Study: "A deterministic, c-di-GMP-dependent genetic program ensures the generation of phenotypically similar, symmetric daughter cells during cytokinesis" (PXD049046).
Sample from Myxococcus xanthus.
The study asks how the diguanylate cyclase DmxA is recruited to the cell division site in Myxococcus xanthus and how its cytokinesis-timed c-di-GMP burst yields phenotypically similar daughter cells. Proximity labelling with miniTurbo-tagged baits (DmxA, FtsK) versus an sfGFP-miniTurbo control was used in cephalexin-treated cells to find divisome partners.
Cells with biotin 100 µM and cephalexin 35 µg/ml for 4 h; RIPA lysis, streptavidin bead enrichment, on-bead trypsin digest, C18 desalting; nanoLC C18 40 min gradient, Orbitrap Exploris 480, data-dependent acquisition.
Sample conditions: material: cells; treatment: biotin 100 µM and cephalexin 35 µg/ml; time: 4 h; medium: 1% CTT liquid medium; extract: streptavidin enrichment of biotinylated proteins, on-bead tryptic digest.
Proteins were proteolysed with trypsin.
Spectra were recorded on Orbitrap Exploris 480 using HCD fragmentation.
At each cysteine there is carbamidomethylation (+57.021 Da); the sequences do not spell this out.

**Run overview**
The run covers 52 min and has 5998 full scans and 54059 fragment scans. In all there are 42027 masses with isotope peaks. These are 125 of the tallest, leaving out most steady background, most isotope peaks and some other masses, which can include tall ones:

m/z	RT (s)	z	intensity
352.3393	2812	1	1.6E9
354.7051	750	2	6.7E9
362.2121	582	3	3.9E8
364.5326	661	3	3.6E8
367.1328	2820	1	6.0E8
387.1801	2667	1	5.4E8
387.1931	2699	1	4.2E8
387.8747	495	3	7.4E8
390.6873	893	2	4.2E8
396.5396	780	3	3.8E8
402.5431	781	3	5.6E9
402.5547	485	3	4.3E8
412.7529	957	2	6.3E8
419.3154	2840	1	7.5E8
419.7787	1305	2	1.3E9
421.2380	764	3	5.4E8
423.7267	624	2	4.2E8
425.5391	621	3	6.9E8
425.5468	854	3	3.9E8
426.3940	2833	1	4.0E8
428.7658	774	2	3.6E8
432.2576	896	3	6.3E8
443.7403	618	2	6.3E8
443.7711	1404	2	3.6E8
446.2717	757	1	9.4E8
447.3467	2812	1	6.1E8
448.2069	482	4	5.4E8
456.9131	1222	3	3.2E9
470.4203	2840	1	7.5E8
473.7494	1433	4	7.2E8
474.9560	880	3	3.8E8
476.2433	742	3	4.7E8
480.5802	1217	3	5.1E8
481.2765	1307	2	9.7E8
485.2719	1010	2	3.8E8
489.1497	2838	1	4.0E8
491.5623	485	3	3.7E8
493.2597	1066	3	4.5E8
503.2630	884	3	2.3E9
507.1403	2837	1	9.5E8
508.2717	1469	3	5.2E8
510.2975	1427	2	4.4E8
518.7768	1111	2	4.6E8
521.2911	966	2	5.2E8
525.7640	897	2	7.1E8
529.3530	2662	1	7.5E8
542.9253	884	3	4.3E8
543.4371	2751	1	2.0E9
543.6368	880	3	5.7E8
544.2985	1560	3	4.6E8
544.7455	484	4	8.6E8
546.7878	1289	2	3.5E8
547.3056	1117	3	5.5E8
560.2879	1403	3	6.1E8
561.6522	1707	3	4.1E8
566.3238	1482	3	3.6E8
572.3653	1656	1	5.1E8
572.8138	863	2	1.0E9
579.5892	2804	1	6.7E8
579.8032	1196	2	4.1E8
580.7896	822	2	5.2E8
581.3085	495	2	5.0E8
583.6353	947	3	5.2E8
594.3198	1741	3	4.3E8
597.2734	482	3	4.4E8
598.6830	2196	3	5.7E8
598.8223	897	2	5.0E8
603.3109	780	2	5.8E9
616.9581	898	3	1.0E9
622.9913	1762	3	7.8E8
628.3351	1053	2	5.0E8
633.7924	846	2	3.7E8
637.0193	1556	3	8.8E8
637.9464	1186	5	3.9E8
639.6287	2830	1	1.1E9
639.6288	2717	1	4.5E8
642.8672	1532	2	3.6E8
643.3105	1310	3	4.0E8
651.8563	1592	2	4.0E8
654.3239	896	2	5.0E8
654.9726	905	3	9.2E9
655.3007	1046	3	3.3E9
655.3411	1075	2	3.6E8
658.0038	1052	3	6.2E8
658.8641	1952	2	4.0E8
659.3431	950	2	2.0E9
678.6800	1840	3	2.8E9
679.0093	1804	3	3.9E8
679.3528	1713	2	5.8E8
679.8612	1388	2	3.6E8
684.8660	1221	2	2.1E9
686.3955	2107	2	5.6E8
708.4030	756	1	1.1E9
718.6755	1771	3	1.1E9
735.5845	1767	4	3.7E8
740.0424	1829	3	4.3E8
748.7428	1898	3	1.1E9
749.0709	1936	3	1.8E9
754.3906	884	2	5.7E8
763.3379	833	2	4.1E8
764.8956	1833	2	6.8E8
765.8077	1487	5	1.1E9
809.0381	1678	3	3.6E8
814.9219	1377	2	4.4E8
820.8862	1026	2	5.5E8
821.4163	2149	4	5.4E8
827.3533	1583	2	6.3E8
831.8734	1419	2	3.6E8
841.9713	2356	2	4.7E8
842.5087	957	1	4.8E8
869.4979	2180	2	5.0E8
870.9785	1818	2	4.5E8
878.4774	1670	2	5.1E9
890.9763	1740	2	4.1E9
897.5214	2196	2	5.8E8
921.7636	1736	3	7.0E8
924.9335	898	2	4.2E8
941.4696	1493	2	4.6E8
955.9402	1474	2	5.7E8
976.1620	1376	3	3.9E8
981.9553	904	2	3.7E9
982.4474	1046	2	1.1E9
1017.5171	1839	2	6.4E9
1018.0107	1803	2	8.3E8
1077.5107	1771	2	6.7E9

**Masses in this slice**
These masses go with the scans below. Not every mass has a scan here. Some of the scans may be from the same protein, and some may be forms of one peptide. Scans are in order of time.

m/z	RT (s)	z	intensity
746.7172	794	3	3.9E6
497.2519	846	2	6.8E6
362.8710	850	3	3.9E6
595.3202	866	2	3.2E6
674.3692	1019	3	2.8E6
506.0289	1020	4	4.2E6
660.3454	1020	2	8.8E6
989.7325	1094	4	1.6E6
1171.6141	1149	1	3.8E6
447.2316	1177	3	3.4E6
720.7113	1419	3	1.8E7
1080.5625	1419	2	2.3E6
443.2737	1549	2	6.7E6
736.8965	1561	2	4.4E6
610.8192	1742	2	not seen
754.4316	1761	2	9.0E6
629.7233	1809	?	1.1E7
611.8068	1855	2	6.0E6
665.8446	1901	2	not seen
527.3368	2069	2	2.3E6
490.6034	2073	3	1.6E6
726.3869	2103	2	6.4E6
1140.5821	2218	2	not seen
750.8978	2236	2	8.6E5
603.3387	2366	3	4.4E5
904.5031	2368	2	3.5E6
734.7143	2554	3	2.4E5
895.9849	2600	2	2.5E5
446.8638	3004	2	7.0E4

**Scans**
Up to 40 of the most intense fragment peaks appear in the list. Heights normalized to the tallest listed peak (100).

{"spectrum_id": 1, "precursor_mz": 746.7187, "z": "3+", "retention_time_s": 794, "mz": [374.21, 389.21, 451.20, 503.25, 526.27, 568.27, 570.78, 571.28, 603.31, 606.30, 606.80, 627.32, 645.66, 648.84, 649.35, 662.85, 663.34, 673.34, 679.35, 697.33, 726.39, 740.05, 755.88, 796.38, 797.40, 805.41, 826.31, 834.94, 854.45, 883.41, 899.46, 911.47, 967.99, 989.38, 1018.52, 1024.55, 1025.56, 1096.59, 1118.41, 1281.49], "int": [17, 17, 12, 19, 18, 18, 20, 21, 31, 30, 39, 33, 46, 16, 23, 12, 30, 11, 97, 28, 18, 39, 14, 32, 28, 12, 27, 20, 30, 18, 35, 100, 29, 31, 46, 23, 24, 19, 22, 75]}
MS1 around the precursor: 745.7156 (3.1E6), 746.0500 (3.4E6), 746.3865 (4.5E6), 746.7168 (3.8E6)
Candidates, best first: no reliable match
Some peaks fit a peptide that may have been co-isolated: TVTHEEVSKEALGGAVTHNQK (3+, m/z 745.72): y3 389.21, y4 526.27, b5 568.27, y5 627.32, y6 726.39, b7 796.38, y8 854.45, b8 883.41, y9 911.47, y10 1024.55

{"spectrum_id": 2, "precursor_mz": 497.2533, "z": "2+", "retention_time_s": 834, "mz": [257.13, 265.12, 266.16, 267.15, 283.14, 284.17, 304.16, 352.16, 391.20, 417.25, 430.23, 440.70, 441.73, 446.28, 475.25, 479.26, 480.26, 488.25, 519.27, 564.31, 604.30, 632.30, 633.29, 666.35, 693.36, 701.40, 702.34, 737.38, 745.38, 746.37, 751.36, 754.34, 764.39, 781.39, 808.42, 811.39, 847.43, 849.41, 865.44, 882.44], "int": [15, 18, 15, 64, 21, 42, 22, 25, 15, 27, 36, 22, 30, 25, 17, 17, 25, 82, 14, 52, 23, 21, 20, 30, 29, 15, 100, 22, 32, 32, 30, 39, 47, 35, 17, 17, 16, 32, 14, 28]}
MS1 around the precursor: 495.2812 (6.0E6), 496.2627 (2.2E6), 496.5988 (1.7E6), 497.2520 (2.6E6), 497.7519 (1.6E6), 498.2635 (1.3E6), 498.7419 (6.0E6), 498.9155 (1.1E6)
Candidates, best first:
- QTAEFIER | 99%
Protein: Protein translocase subunit SecY (secY, Q1D755)
Matched peaks:
- 304.16: y2
- 417.25: y3
- 564.31: y4
- 693.36: y5
- 764.39: y6
- 865.44: y7
- 847.43: y7-H2O
- 283.14: b3-H2O
- 488.25: p-H2O++

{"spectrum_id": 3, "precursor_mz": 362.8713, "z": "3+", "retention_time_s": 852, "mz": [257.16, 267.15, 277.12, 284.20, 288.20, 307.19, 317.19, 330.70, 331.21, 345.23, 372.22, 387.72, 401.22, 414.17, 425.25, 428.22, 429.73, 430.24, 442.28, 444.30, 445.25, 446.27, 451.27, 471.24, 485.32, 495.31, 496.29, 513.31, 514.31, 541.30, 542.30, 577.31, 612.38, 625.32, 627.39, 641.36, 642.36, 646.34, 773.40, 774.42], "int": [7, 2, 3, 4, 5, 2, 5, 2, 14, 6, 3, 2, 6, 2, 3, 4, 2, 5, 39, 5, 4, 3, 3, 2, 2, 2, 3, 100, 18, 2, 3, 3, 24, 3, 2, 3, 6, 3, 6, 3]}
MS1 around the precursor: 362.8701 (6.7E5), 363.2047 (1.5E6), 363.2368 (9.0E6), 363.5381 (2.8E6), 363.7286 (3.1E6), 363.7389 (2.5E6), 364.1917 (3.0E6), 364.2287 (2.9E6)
Candidates, best first:
- VTLMTVHASK | 40%
Protein: DNA 3'-5' helicase (MXAN_1992, Q1DAU6), if the peptide is right
Matched peaks:
- 541.30: y5
- 642.36: y6
- 773.40: y7
- 445.25: b4

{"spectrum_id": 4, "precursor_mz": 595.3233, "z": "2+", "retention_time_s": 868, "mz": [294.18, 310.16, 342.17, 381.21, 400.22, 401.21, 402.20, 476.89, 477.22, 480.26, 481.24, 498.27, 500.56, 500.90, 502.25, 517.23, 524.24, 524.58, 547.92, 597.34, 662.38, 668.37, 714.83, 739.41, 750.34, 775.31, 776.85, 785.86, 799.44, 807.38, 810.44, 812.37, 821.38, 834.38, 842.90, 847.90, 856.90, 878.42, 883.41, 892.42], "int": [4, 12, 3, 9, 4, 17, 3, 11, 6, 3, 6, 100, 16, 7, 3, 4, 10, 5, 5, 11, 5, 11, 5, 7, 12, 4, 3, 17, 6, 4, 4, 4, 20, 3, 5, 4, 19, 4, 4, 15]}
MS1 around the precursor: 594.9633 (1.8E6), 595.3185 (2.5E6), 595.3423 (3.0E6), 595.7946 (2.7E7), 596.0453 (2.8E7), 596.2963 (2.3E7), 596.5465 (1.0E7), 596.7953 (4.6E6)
Candidates, best first:
- NYLHATTLTR | 60%
Protein: Tar1 (tar1, Q6U818), if the peptide is right
Matched peaks:
- 662.38: y6
- 799.44: y7
- 400.22: y7++
- 342.17: b6-NH3++

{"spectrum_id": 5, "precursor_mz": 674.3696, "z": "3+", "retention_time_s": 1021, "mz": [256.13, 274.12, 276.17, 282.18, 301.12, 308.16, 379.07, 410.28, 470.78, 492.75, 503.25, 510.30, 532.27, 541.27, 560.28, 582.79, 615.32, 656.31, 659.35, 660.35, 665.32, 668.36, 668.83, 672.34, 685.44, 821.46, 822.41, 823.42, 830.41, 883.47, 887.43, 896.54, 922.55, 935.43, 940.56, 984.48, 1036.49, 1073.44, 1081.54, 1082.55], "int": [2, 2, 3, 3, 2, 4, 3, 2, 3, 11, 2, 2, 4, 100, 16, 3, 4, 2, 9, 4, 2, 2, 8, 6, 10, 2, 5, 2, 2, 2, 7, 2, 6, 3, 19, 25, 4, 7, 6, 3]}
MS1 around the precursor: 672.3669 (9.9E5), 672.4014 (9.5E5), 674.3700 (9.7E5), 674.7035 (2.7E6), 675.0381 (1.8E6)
Candidates, best first:
- FKKPAIPGTPPGGTGPSGGAAR | 90%
Protein: DNA 3'-5' helicase (MXAN_1992, Q1DAU6)
Matched peaks:
- 615.32: y7
- 308.16: y7++
- 672.34: y8
- 830.41: y10
- 887.43: y11
- 984.48: y12
- 492.75: y12++
- 1081.54: y13
- 541.27: y13++
- 668.83: y16++
- 276.17: b2
- 685.44: b6
- 940.56: b9
- 470.78: b9++
- 532.27: y13-H2O++
- 582.79: y14-H2O++
- 922.55: b9-H2O
- 510.30: b10-H2O++
- 668.36: p-H2O+++
- 256.13: int(PGT)
- 282.18: int(PAI)
- 410.28: int(KPAI)

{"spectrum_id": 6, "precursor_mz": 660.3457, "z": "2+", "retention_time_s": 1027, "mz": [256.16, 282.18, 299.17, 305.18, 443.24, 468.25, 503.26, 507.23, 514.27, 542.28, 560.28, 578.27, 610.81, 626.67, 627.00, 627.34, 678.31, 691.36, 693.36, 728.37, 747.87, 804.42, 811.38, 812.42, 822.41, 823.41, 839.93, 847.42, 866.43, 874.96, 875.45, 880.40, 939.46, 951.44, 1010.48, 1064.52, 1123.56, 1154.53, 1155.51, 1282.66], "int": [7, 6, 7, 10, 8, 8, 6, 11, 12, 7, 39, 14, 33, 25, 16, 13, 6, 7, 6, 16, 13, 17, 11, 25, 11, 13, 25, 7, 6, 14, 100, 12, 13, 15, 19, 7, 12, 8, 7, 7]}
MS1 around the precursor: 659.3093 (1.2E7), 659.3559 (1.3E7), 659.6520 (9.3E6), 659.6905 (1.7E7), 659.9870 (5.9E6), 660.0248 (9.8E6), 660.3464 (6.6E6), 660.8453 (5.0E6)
Candidates, best first:
- VPLAQGTFTEEK | 90%
Protein: Tar1 (tar1, Q6U818)
Matched peaks:
- 811.38: y7
- 1010.48: y9
- 1123.56: y10
- 610.81: y11++

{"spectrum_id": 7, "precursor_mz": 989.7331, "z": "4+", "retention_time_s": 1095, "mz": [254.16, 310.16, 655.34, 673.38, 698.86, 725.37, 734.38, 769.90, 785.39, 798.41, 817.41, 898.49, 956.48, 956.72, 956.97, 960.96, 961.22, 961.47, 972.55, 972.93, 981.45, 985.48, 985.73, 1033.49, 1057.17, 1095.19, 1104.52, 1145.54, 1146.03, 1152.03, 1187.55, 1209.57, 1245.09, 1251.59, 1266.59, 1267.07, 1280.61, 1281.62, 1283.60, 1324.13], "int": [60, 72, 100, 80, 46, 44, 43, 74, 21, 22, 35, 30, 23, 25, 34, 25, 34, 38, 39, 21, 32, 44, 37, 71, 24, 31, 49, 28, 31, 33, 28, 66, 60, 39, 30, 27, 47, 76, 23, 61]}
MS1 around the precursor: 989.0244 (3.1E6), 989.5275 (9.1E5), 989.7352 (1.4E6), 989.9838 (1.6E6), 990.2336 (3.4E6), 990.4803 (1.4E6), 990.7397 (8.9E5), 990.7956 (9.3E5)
Candidates, best first: no confident match

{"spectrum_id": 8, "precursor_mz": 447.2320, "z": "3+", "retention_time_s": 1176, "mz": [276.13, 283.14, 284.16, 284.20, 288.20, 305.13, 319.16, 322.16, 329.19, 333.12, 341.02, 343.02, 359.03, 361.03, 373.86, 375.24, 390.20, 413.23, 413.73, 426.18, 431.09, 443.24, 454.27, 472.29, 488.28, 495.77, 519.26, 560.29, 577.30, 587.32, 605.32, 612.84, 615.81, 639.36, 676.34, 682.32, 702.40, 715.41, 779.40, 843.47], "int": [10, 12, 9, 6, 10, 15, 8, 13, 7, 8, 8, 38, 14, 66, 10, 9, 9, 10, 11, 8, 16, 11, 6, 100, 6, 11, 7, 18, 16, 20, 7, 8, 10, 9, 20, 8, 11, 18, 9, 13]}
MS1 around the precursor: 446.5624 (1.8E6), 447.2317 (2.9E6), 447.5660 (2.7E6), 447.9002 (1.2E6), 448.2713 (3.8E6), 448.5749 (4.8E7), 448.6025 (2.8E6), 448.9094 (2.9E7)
Candidates, best first:
- WYFQKDPTVR | 99%
Protein: Tar1 (tar1, Q6U818)
Matched peaks:
- 375.24: y3
- 472.29: y4
- 587.32: y5
- 715.41: y6
- 843.47: y7
- 495.77: y8++
- 577.30: y9++
- 413.23: y7-H2O++
- 413.73: y7-NH3++
- 426.18: b6-NH3++
- 322.16: a2
- 519.26: int(FQKD)

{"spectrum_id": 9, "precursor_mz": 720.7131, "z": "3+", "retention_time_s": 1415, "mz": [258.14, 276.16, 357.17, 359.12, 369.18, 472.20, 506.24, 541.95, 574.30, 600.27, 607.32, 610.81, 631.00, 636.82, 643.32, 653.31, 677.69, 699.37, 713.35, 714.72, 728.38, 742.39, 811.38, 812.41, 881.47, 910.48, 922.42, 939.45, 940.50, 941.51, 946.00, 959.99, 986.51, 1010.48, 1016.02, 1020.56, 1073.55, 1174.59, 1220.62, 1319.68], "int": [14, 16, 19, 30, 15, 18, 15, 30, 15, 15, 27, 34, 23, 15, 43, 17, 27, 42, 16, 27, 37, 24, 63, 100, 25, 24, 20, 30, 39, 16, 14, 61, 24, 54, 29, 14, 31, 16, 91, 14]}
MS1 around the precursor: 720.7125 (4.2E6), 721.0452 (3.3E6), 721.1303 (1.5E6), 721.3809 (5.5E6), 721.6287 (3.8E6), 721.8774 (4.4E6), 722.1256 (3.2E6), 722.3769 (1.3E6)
Compared with scan 6, this peptide measures about 840.44 Da heavier. Recurring here: scan 6's y7, y9 and y11++.
Candidates, best first:
- LQDQDIKVPLAQGTFTEEK | 99%
Protein: Tar1 (tar1, Q6U818)
Matched peaks:
- 276.16: y2
- 506.24: y4
- 653.31: y5
- 811.38: y7
- 939.45: y8
- 1010.48: y9
- 1220.62: y11
- 610.81: y11++
- 1319.68: y12
- 959.99: y17++
- 357.17: b3
- 600.27: b5
- 713.35: b6
- 940.50: b8
- 258.14: y2-H2O
- 369.18: y6-NH3++
- 922.42: y8-NH3
- 714.72: p-H2O+++
- 359.12: int(DQD)
- 472.20: int(DQDI)

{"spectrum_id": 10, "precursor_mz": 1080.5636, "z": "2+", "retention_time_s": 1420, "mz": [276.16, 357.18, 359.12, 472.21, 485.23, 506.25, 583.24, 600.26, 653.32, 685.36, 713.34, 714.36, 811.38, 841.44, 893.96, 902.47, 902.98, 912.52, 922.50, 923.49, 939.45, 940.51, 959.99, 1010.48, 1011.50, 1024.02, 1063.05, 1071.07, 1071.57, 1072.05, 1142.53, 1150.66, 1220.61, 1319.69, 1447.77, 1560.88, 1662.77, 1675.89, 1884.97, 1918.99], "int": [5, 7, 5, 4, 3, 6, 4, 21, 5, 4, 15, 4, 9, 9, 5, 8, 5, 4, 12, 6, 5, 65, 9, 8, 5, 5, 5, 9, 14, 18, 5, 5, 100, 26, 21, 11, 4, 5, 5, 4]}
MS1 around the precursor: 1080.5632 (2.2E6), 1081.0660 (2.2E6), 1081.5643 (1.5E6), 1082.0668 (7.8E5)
The same neutral mass as scan 9, at another charge and at about the same time. Recurring here: that scan's y4, y5, y7, y8, y9, y11, y12 and y17++.
Candidates, best first:
- LQDQDIKVPLAQGTFTEEK | 99%
Protein: Tar1 (tar1, Q6U818)
Matched peaks:
- 276.16: y2
- 506.25: y4
- 653.32: y5
- 811.38: y7
- 939.45: y8
- 1010.48: y9
- 1220.61: y11
- 1319.69: y12
- 1447.77: y13
- 1560.88: y14
- 1675.89: y15
- 902.47: y16++
- 1918.99: y17
- 959.99: y17++
- 1024.02: y18++
- 357.18: b3
- 485.23: b4
- 600.26: b5
- 713.34: b6
- 841.44: b7
- 940.51: b8
- 1150.66: b10
- 1884.97: b17
- 893.96: y16-NH3++
- 583.24: b5-NH3
- 922.50: b8-H2O
- 923.49: b8-NH3
- 912.52: a8
- 1071.57: p-H2O++
- 1072.05: p-NH3++
- 359.12: int(DQD)
- 472.21: int(DQDI)

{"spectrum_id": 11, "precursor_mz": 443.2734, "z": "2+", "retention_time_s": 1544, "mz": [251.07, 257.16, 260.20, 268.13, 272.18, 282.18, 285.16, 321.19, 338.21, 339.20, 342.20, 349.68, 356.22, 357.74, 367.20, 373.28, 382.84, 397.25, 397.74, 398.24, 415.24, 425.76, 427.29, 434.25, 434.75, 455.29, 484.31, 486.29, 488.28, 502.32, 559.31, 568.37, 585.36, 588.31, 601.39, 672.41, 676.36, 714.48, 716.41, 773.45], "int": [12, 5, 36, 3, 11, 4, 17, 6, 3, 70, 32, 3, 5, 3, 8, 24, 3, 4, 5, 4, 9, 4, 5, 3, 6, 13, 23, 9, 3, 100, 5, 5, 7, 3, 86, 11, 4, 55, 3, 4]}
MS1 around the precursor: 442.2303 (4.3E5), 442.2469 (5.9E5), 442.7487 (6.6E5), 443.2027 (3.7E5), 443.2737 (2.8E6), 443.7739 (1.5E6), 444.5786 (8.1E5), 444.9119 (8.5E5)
Candidates, best first:
- GNLVELLK | 99%
Protein: Tar1 (tar1, Q6U818)
Matched peaks:
- 260.20: y2
- 373.28: y3
- 502.32: y4
- 601.39: y5
- 714.48: y6
- 357.74: y6++
- 285.16: b3
- 484.31: y4-H2O
- 268.13: b3-NH3
- 367.20: b4-NH3
- 257.16: a3
- 338.21: int(ELL-H2O)
- 342.20: int(LVE)
- 356.22: int(ELL)

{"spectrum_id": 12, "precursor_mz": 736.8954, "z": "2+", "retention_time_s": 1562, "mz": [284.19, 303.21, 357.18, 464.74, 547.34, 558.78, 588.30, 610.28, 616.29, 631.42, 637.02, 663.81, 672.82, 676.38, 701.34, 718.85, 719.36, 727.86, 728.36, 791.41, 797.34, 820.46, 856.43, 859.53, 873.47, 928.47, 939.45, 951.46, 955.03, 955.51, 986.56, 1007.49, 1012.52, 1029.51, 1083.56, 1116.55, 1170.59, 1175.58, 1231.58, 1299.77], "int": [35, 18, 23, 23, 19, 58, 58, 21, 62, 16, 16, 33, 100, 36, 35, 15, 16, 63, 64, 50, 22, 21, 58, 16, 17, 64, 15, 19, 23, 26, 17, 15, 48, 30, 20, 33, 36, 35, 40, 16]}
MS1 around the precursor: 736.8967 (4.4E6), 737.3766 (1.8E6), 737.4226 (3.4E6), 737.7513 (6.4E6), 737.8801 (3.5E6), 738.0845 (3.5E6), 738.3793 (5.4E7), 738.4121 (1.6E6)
Candidates, best first:
- WATQIDQVVEGVK | 90%
Protein: SSD domain-containing protein (BHS09_18490, A0AAE6G0U4)
Matched peaks:
- 873.47: y8
- 986.56: y9
- 1170.59: b10
- 856.43: y8-NH3

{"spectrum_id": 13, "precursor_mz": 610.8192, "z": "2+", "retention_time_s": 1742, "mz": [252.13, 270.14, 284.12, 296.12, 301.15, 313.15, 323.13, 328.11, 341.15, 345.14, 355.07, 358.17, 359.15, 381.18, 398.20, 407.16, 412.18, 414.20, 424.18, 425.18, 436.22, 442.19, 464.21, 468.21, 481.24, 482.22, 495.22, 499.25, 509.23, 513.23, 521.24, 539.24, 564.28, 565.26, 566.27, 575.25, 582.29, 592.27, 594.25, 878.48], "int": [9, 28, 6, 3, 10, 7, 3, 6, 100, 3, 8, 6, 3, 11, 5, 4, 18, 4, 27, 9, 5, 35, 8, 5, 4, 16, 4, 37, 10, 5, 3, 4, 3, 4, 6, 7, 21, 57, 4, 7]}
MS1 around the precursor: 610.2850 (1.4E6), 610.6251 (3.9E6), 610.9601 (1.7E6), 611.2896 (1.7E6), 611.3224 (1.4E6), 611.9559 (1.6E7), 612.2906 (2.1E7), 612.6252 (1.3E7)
Candidates, best first:
- GEGVTLWTVMK | 60%
Protein: DNA 3'-5' helicase (MXAN_1992, Q1DAU6), if the peptide is right
Matched peaks:
- 878.48: y7

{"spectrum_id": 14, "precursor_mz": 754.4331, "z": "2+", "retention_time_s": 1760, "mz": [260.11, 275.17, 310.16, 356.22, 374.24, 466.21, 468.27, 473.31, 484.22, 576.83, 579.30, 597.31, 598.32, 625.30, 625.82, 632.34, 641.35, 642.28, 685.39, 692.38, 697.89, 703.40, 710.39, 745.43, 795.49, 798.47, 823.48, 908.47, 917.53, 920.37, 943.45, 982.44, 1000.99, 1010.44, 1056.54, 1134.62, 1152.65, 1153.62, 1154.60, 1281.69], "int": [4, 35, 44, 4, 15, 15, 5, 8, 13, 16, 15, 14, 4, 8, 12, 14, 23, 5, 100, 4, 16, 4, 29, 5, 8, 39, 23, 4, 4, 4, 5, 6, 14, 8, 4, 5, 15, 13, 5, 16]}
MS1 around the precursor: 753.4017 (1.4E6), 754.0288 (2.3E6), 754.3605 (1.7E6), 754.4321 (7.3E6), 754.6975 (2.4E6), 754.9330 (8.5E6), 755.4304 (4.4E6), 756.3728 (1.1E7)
Candidates, best first:
- LLEK[Biotin]LPDVVAGK | 90%
Protein: Tar1 (tar1, Q6U818)
Matched peaks:
- 275.17: y3
- 374.24: y4
- 473.31: y5
- 685.39: y7
- 798.47: y8
- 1152.65: y9
- 576.83: y9++
- 1281.69: y10
- 641.35: y10++
- 697.89: y11++
- 356.22: b3
- 710.39: b4
- 823.48: b5
- 1134.62: b8
- 632.34: y10-H2O++
- 692.38: b4-H2O
- 745.43: p-H2O++
- 466.21: int(EK[Biotin]-H2O)
- 468.27: int(K[Biotin]L)
- 484.22: int(EK[Biotin])
- 579.30: int(LEK[Biotin]-H2O)
- 597.31: int(LEK[Biotin])

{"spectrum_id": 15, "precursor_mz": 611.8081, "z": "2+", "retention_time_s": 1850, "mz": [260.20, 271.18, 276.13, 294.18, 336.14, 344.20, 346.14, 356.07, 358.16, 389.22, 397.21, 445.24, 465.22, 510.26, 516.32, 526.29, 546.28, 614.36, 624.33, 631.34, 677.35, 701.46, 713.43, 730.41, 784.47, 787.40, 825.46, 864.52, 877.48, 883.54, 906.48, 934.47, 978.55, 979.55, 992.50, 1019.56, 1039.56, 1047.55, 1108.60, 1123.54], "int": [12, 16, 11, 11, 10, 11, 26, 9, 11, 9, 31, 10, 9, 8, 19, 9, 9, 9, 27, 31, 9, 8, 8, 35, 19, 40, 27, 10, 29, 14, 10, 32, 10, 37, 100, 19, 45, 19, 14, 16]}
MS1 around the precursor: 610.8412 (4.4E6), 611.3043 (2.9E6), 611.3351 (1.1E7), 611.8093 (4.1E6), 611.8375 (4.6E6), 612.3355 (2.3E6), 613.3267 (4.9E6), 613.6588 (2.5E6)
Candidates, best first:
- VMDFVDLVER | 99%
Protein: DNA 3'-5' helicase (MXAN_1992, Q1DAU6)
Matched peaks:
- 516.32: y4
- 631.34: y5
- 730.41: y6
- 877.48: y7
- 992.50: y8
- 1123.54: y9
- 346.14: b3

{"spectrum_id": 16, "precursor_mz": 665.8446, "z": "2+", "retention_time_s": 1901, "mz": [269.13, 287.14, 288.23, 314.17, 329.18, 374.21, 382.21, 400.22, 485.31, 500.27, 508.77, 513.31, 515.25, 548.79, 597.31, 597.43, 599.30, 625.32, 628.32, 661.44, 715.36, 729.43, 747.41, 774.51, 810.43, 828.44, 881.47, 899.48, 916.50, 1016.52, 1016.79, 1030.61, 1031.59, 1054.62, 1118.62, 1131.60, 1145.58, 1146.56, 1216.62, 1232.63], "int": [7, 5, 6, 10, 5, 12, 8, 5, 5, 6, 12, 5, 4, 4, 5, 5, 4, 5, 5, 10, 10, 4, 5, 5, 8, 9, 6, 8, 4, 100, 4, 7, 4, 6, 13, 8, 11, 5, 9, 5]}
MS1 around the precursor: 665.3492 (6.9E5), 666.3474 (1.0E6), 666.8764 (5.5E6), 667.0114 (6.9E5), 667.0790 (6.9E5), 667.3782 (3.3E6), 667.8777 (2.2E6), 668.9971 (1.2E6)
Candidates, best first:
- AAGSLLSDLAQSTP | 99%
Protein: Tar1 (tar1, Q6U818)
Matched peaks:
- 1131.60: y11
- 287.14: b4
- 400.22: b5
- 513.31: b6
- 715.36: b8
- 828.44: b9
- 899.48: b10
- 599.30: y6-NH3
- 269.13: b4-H2O
- 382.21: b5-H2O
- 810.43: b9-H2O
- 881.47: b10-H2O
- 485.31: a6
- 329.18: int(AGSL)

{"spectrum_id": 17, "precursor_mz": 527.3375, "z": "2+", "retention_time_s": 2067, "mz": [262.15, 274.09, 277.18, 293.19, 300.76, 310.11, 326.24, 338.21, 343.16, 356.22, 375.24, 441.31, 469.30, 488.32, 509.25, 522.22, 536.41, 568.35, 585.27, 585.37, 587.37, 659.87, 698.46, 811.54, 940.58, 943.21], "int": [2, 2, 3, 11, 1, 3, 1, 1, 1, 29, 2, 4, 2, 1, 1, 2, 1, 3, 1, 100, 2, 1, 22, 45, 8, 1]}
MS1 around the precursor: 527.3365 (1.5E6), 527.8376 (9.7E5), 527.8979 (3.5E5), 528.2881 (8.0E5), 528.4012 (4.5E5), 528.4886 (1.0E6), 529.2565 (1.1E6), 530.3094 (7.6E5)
Candidates, best first:
- LELLPLLSR | 99%
Protein: FtsH ternary system domain-containing protein (BHS09_13985, A0A4Y6B5B5)
Matched peaks:
- 262.15: y2
- 375.24: y3
- 488.32: y4
- 585.37: y5
- 293.19: y5++
- 698.46: y6
- 811.54: y7
- 940.58: y8
- 356.22: b3
- 469.30: b4
- 568.35: y5-NH3
- 338.21: b3-H2O
- 441.31: a4

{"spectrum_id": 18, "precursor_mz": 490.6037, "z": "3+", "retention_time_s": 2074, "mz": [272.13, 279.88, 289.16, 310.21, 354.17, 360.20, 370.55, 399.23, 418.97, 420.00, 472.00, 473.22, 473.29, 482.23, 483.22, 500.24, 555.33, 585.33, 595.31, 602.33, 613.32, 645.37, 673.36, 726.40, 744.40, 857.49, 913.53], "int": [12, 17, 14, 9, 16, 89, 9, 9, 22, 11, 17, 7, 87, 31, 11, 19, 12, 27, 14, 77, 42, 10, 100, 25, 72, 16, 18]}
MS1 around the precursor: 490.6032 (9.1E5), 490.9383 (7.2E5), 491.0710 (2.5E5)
Candidates, best first:
- EELAGLLAAELANR | 99%
Protein: FtsH ternary system domain-containing protein (BHS09_13985, A0A4Y6B5B5)
Matched peaks:
- 289.16: y2
- 360.20: y3
- 473.29: y4
- 602.33: y5
- 673.36: y6
- 744.40: y7
- 857.49: y8
- 500.24: b5
- 613.32: b6
- 726.40: b7
- 272.13: y2-NH3
- 354.17: b3-H2O
- 482.23: b5-H2O
- 595.31: b6-H2O
- 585.33: a6

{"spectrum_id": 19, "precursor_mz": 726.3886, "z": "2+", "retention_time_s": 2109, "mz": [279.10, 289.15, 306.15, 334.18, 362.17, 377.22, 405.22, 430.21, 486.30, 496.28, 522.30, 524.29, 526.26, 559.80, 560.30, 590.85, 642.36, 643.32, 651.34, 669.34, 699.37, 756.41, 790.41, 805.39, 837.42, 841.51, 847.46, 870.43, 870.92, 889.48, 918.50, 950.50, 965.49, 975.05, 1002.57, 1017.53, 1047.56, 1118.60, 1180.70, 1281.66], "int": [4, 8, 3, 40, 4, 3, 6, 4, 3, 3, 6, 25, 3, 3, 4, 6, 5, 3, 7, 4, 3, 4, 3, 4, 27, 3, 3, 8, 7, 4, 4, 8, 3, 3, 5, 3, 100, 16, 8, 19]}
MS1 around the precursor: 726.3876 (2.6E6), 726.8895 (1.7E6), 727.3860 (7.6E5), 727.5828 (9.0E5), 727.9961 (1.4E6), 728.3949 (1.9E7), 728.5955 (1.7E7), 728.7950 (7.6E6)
Candidates, best first:
- AVYAPIWEAYLR | 99%
Protein: Tar1 (tar1, Q6U818)
Matched peaks:
- 522.30: y4
- 651.34: y5
- 837.42: y6
- 950.50: y7
- 1047.56: y8
- 524.29: y8++
- 1118.60: y9
- 559.80: y9++
- 1281.66: y10
- 334.18: b3
- 405.22: b4
- 377.22: a4
- 526.26: int(PIWE)
- 560.30: y9++ M+1

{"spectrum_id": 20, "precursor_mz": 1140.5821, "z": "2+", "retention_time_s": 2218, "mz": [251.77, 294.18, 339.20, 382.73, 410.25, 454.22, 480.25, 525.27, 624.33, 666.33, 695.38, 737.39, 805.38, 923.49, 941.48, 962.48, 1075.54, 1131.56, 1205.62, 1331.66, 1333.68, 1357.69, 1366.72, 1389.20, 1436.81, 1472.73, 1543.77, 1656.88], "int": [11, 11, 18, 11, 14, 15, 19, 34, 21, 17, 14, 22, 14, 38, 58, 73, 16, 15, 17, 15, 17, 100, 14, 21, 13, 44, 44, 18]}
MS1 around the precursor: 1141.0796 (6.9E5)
Candidates, best first:
- LGIDPQLADPANLPQAWADFK | 99%
Protein: Tar1 (tar1, Q6U818)
Matched peaks:
- 294.18: y2
- 480.25: y4
- 666.33: y5
- 962.48: y8
- 1357.69: y12
- 1472.73: y13
- 1543.77: y14
- 941.48: y17++
- 624.33: b6
- 923.49: b9
- 1205.62: b12
- 339.20: int(PQL)
- 525.27: int(PQLAD)

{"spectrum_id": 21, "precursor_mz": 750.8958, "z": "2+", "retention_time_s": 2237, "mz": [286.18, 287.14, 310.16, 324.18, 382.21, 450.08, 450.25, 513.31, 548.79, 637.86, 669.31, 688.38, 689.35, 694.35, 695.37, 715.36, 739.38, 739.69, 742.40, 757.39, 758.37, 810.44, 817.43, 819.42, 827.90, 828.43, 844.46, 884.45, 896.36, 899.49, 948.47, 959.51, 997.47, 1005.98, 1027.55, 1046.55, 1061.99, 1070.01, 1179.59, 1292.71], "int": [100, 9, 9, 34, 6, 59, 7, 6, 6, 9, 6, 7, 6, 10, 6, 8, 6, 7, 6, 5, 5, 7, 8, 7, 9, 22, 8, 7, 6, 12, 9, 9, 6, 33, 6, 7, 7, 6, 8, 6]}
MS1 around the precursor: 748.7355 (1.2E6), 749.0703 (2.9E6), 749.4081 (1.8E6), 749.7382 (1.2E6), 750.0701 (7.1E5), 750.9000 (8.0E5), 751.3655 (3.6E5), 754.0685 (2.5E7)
Compared with scan 16, the neutral mass is about 170.10 Da heavier. Shared peaks include scan 16's b4, b6, b8 and b10.
Candidates, best first:
- AAGSLLSDLAQSTPLG | 90%
Protein: Tar1 (tar1, Q6U818)
Matched peaks:
- 286.18: y3
- 287.14: b4
- 513.31: b6
- 715.36: b8
- 899.49: b10
- 1027.55: b11
- 884.45: y9-NH3
- 382.21: b5-H2O
- 810.44: b9-H2O
- 742.40: p-NH3++

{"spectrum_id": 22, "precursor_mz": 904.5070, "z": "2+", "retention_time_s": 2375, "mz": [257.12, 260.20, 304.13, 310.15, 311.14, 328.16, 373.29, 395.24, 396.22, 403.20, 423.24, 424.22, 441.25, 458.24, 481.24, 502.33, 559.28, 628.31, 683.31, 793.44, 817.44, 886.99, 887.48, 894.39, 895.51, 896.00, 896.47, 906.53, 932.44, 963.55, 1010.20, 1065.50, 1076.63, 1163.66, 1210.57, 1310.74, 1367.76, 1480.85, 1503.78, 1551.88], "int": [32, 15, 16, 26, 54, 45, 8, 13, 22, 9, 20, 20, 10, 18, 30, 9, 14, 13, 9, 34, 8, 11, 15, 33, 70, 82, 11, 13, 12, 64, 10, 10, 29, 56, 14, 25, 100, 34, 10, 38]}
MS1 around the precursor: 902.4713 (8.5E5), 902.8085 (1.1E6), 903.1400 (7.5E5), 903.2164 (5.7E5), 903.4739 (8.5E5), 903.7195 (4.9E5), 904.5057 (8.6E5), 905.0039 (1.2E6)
Candidates, best first:
- QQAIGFSLGLGSFELLK | 90%
Protein: Tar1 (tar1, Q6U818)
Matched peaks:
- 260.20: y2
- 373.29: y3
- 502.33: y4
- 793.44: y7
- 906.53: y8
- 963.55: y9
- 1076.63: y10
- 1163.66: y11
- 1310.74: y12
- 1367.76: y13
- 1480.85: y14
- 1551.88: y15
- 257.12: b2
- 328.16: b3
- 441.25: b4
- 310.15: b3-H2O
- 311.14: b3-NH3
- 423.24: b4-H2O
- 424.22: b4-NH3
- 481.24: b5-NH3
- 628.31: b6-NH3
- 896.00: p-NH3++

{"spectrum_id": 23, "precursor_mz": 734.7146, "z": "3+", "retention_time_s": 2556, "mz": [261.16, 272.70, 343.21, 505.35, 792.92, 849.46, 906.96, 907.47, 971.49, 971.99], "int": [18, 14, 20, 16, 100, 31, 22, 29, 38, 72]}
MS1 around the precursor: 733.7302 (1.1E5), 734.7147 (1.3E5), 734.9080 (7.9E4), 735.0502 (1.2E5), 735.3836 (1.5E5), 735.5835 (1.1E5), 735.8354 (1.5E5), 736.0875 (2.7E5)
Candidates, best first:
- FLEDLPPEVIEVVELDAPR with a sodium ion in place of a proton (+21.982 Da) (unlocalised) | 40%
Protein: DNA 3'-5' helicase (MXAN_1992, Q1DAU6), if the peptide is right
Matched peaks:
- 343.21: y3
- 792.92: y14++
- 849.46: y15++
- 906.96: y16++
- 971.49: y17++
- 261.16: b2
- 971.99: y17++ M+1

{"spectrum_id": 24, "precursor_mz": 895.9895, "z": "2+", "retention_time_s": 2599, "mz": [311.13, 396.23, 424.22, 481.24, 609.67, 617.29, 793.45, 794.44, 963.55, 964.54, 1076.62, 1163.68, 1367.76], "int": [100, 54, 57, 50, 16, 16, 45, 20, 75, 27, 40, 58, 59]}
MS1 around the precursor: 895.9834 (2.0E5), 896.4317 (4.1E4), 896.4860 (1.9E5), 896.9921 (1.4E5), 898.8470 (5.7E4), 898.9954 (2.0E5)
Compared with scan 22, the neutral mass is about 17.03 Da lighter. Recurring here: that scan's y7, y9 and y13. Shifted by that mass: that scan's b3 to 311.13, b4 to 424.22.
Candidates, best first:
- [Gln->pyro-Glu]-QQAIGFSLGLGSFELLK | 90%
Protein: Tar1 (tar1, Q6U818)
Matched peaks:
- 793.45: y7
- 963.55: y9
- 1367.76: y13
- 311.13: b3
- 424.22: b4
- 481.24: b5
- 396.23: a4

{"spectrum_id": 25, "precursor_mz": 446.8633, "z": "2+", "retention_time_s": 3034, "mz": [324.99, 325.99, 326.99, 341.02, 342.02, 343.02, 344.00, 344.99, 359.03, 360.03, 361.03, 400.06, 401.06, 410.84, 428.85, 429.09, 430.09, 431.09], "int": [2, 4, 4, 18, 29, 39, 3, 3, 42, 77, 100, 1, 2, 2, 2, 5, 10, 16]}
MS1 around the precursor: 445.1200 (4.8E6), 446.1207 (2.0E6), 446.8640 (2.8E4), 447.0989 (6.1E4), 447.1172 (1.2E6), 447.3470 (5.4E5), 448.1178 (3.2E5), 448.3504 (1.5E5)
Candidates, best first: no confident match

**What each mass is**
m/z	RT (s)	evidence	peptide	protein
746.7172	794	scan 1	unknown	-
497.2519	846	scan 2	QTAEFIER	secY
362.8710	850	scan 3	VTLMTVHASK (only a guess)	DNA 3'-5' helicase (Q1DAU6), if the peptide is right
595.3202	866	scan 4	NYLHATTLTR (uncertain)	tar1, if the peptide is right
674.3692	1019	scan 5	FKKPAIPGTPPGGTGPSGGAAR	DNA 3'-5' helicase (Q1DAU6)
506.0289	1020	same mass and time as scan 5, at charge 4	FKKPAIPGTPPGGTGPSGGAAR	DNA 3'-5' helicase (Q1DAU6)
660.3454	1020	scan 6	VPLAQGTFTEEK	tar1
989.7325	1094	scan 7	unknown	-
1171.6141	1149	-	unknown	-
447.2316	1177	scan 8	WYFQKDPTVR	tar1
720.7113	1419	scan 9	LQDQDIKVPLAQGTFTEEK	tar1
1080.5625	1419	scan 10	LQDQDIKVPLAQGTFTEEK	tar1
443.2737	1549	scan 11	GNLVELLK	tar1
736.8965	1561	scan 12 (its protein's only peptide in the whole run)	WATQIDQVVEGVK	SSD domain-containing protein (A0AAE6G0U4) (rests on one peptide)
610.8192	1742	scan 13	GEGVTLWTVMK (uncertain)	DNA 3'-5' helicase (Q1DAU6), if the peptide is right
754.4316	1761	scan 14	LLEK[Biotin]LPDVVAGK	tar1
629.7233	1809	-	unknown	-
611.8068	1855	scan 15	VMDFVDLVER	DNA 3'-5' helicase (Q1DAU6)
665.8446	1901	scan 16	AAGSLLSDLAQSTP	tar1
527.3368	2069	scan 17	LELLPLLSR	FtsH ternary system domain-containing protein (A0A4Y6B5B5)
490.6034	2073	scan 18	EELAGLLAAELANR	FtsH ternary system domain-containing protein (A0A4Y6B5B5)
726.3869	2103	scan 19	AVYAPIWEAYLR	tar1
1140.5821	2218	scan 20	LGIDPQLADPANLPQAWADFK	tar1
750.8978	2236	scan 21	AAGSLLSDLAQSTPLG	tar1
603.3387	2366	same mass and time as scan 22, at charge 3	QQAIGFSLGLGSFELLK	tar1
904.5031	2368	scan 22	QQAIGFSLGLGSFELLK	tar1
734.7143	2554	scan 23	FLEDLPPEVIEVVELDAPR plus a sodium ion in place of a proton (+21.982 Da), site not determined (only a guess)	DNA 3'-5' helicase (Q1DAU6), if the peptide is right
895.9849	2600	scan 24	[Gln->pyro-Glu]-QQAIGFSLGLGSFELLK	tar1
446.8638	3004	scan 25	unknown	-

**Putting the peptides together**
- Scans 5 and 15: 2 peptides of DNA 3'-5' helicase (MXAN_1992, Q1DAU6). These scans cover residues 457-466 and 670-691 of its 691 residues. Scans 3, 13 and 23 may belong here too.
- Scans 6, 8, 9, 10, 11, 14, 16, 19, 20, 21, 22 and 24: 10 peptides of Tar1 (tar1, Q6U818). These scans cover residues 7-18, 24-42, 331-351, 403-410, 436-452, 618-629, 653-662 and 740-755 of its 785 residues. Scan 4 may belong here too.
- Scans 17 and 18: 2 peptides of FtsH ternary system domain-containing protein (BHS09_13985, A0A4Y6B5B5). These scans cover residues 27-49 of its 188 residues.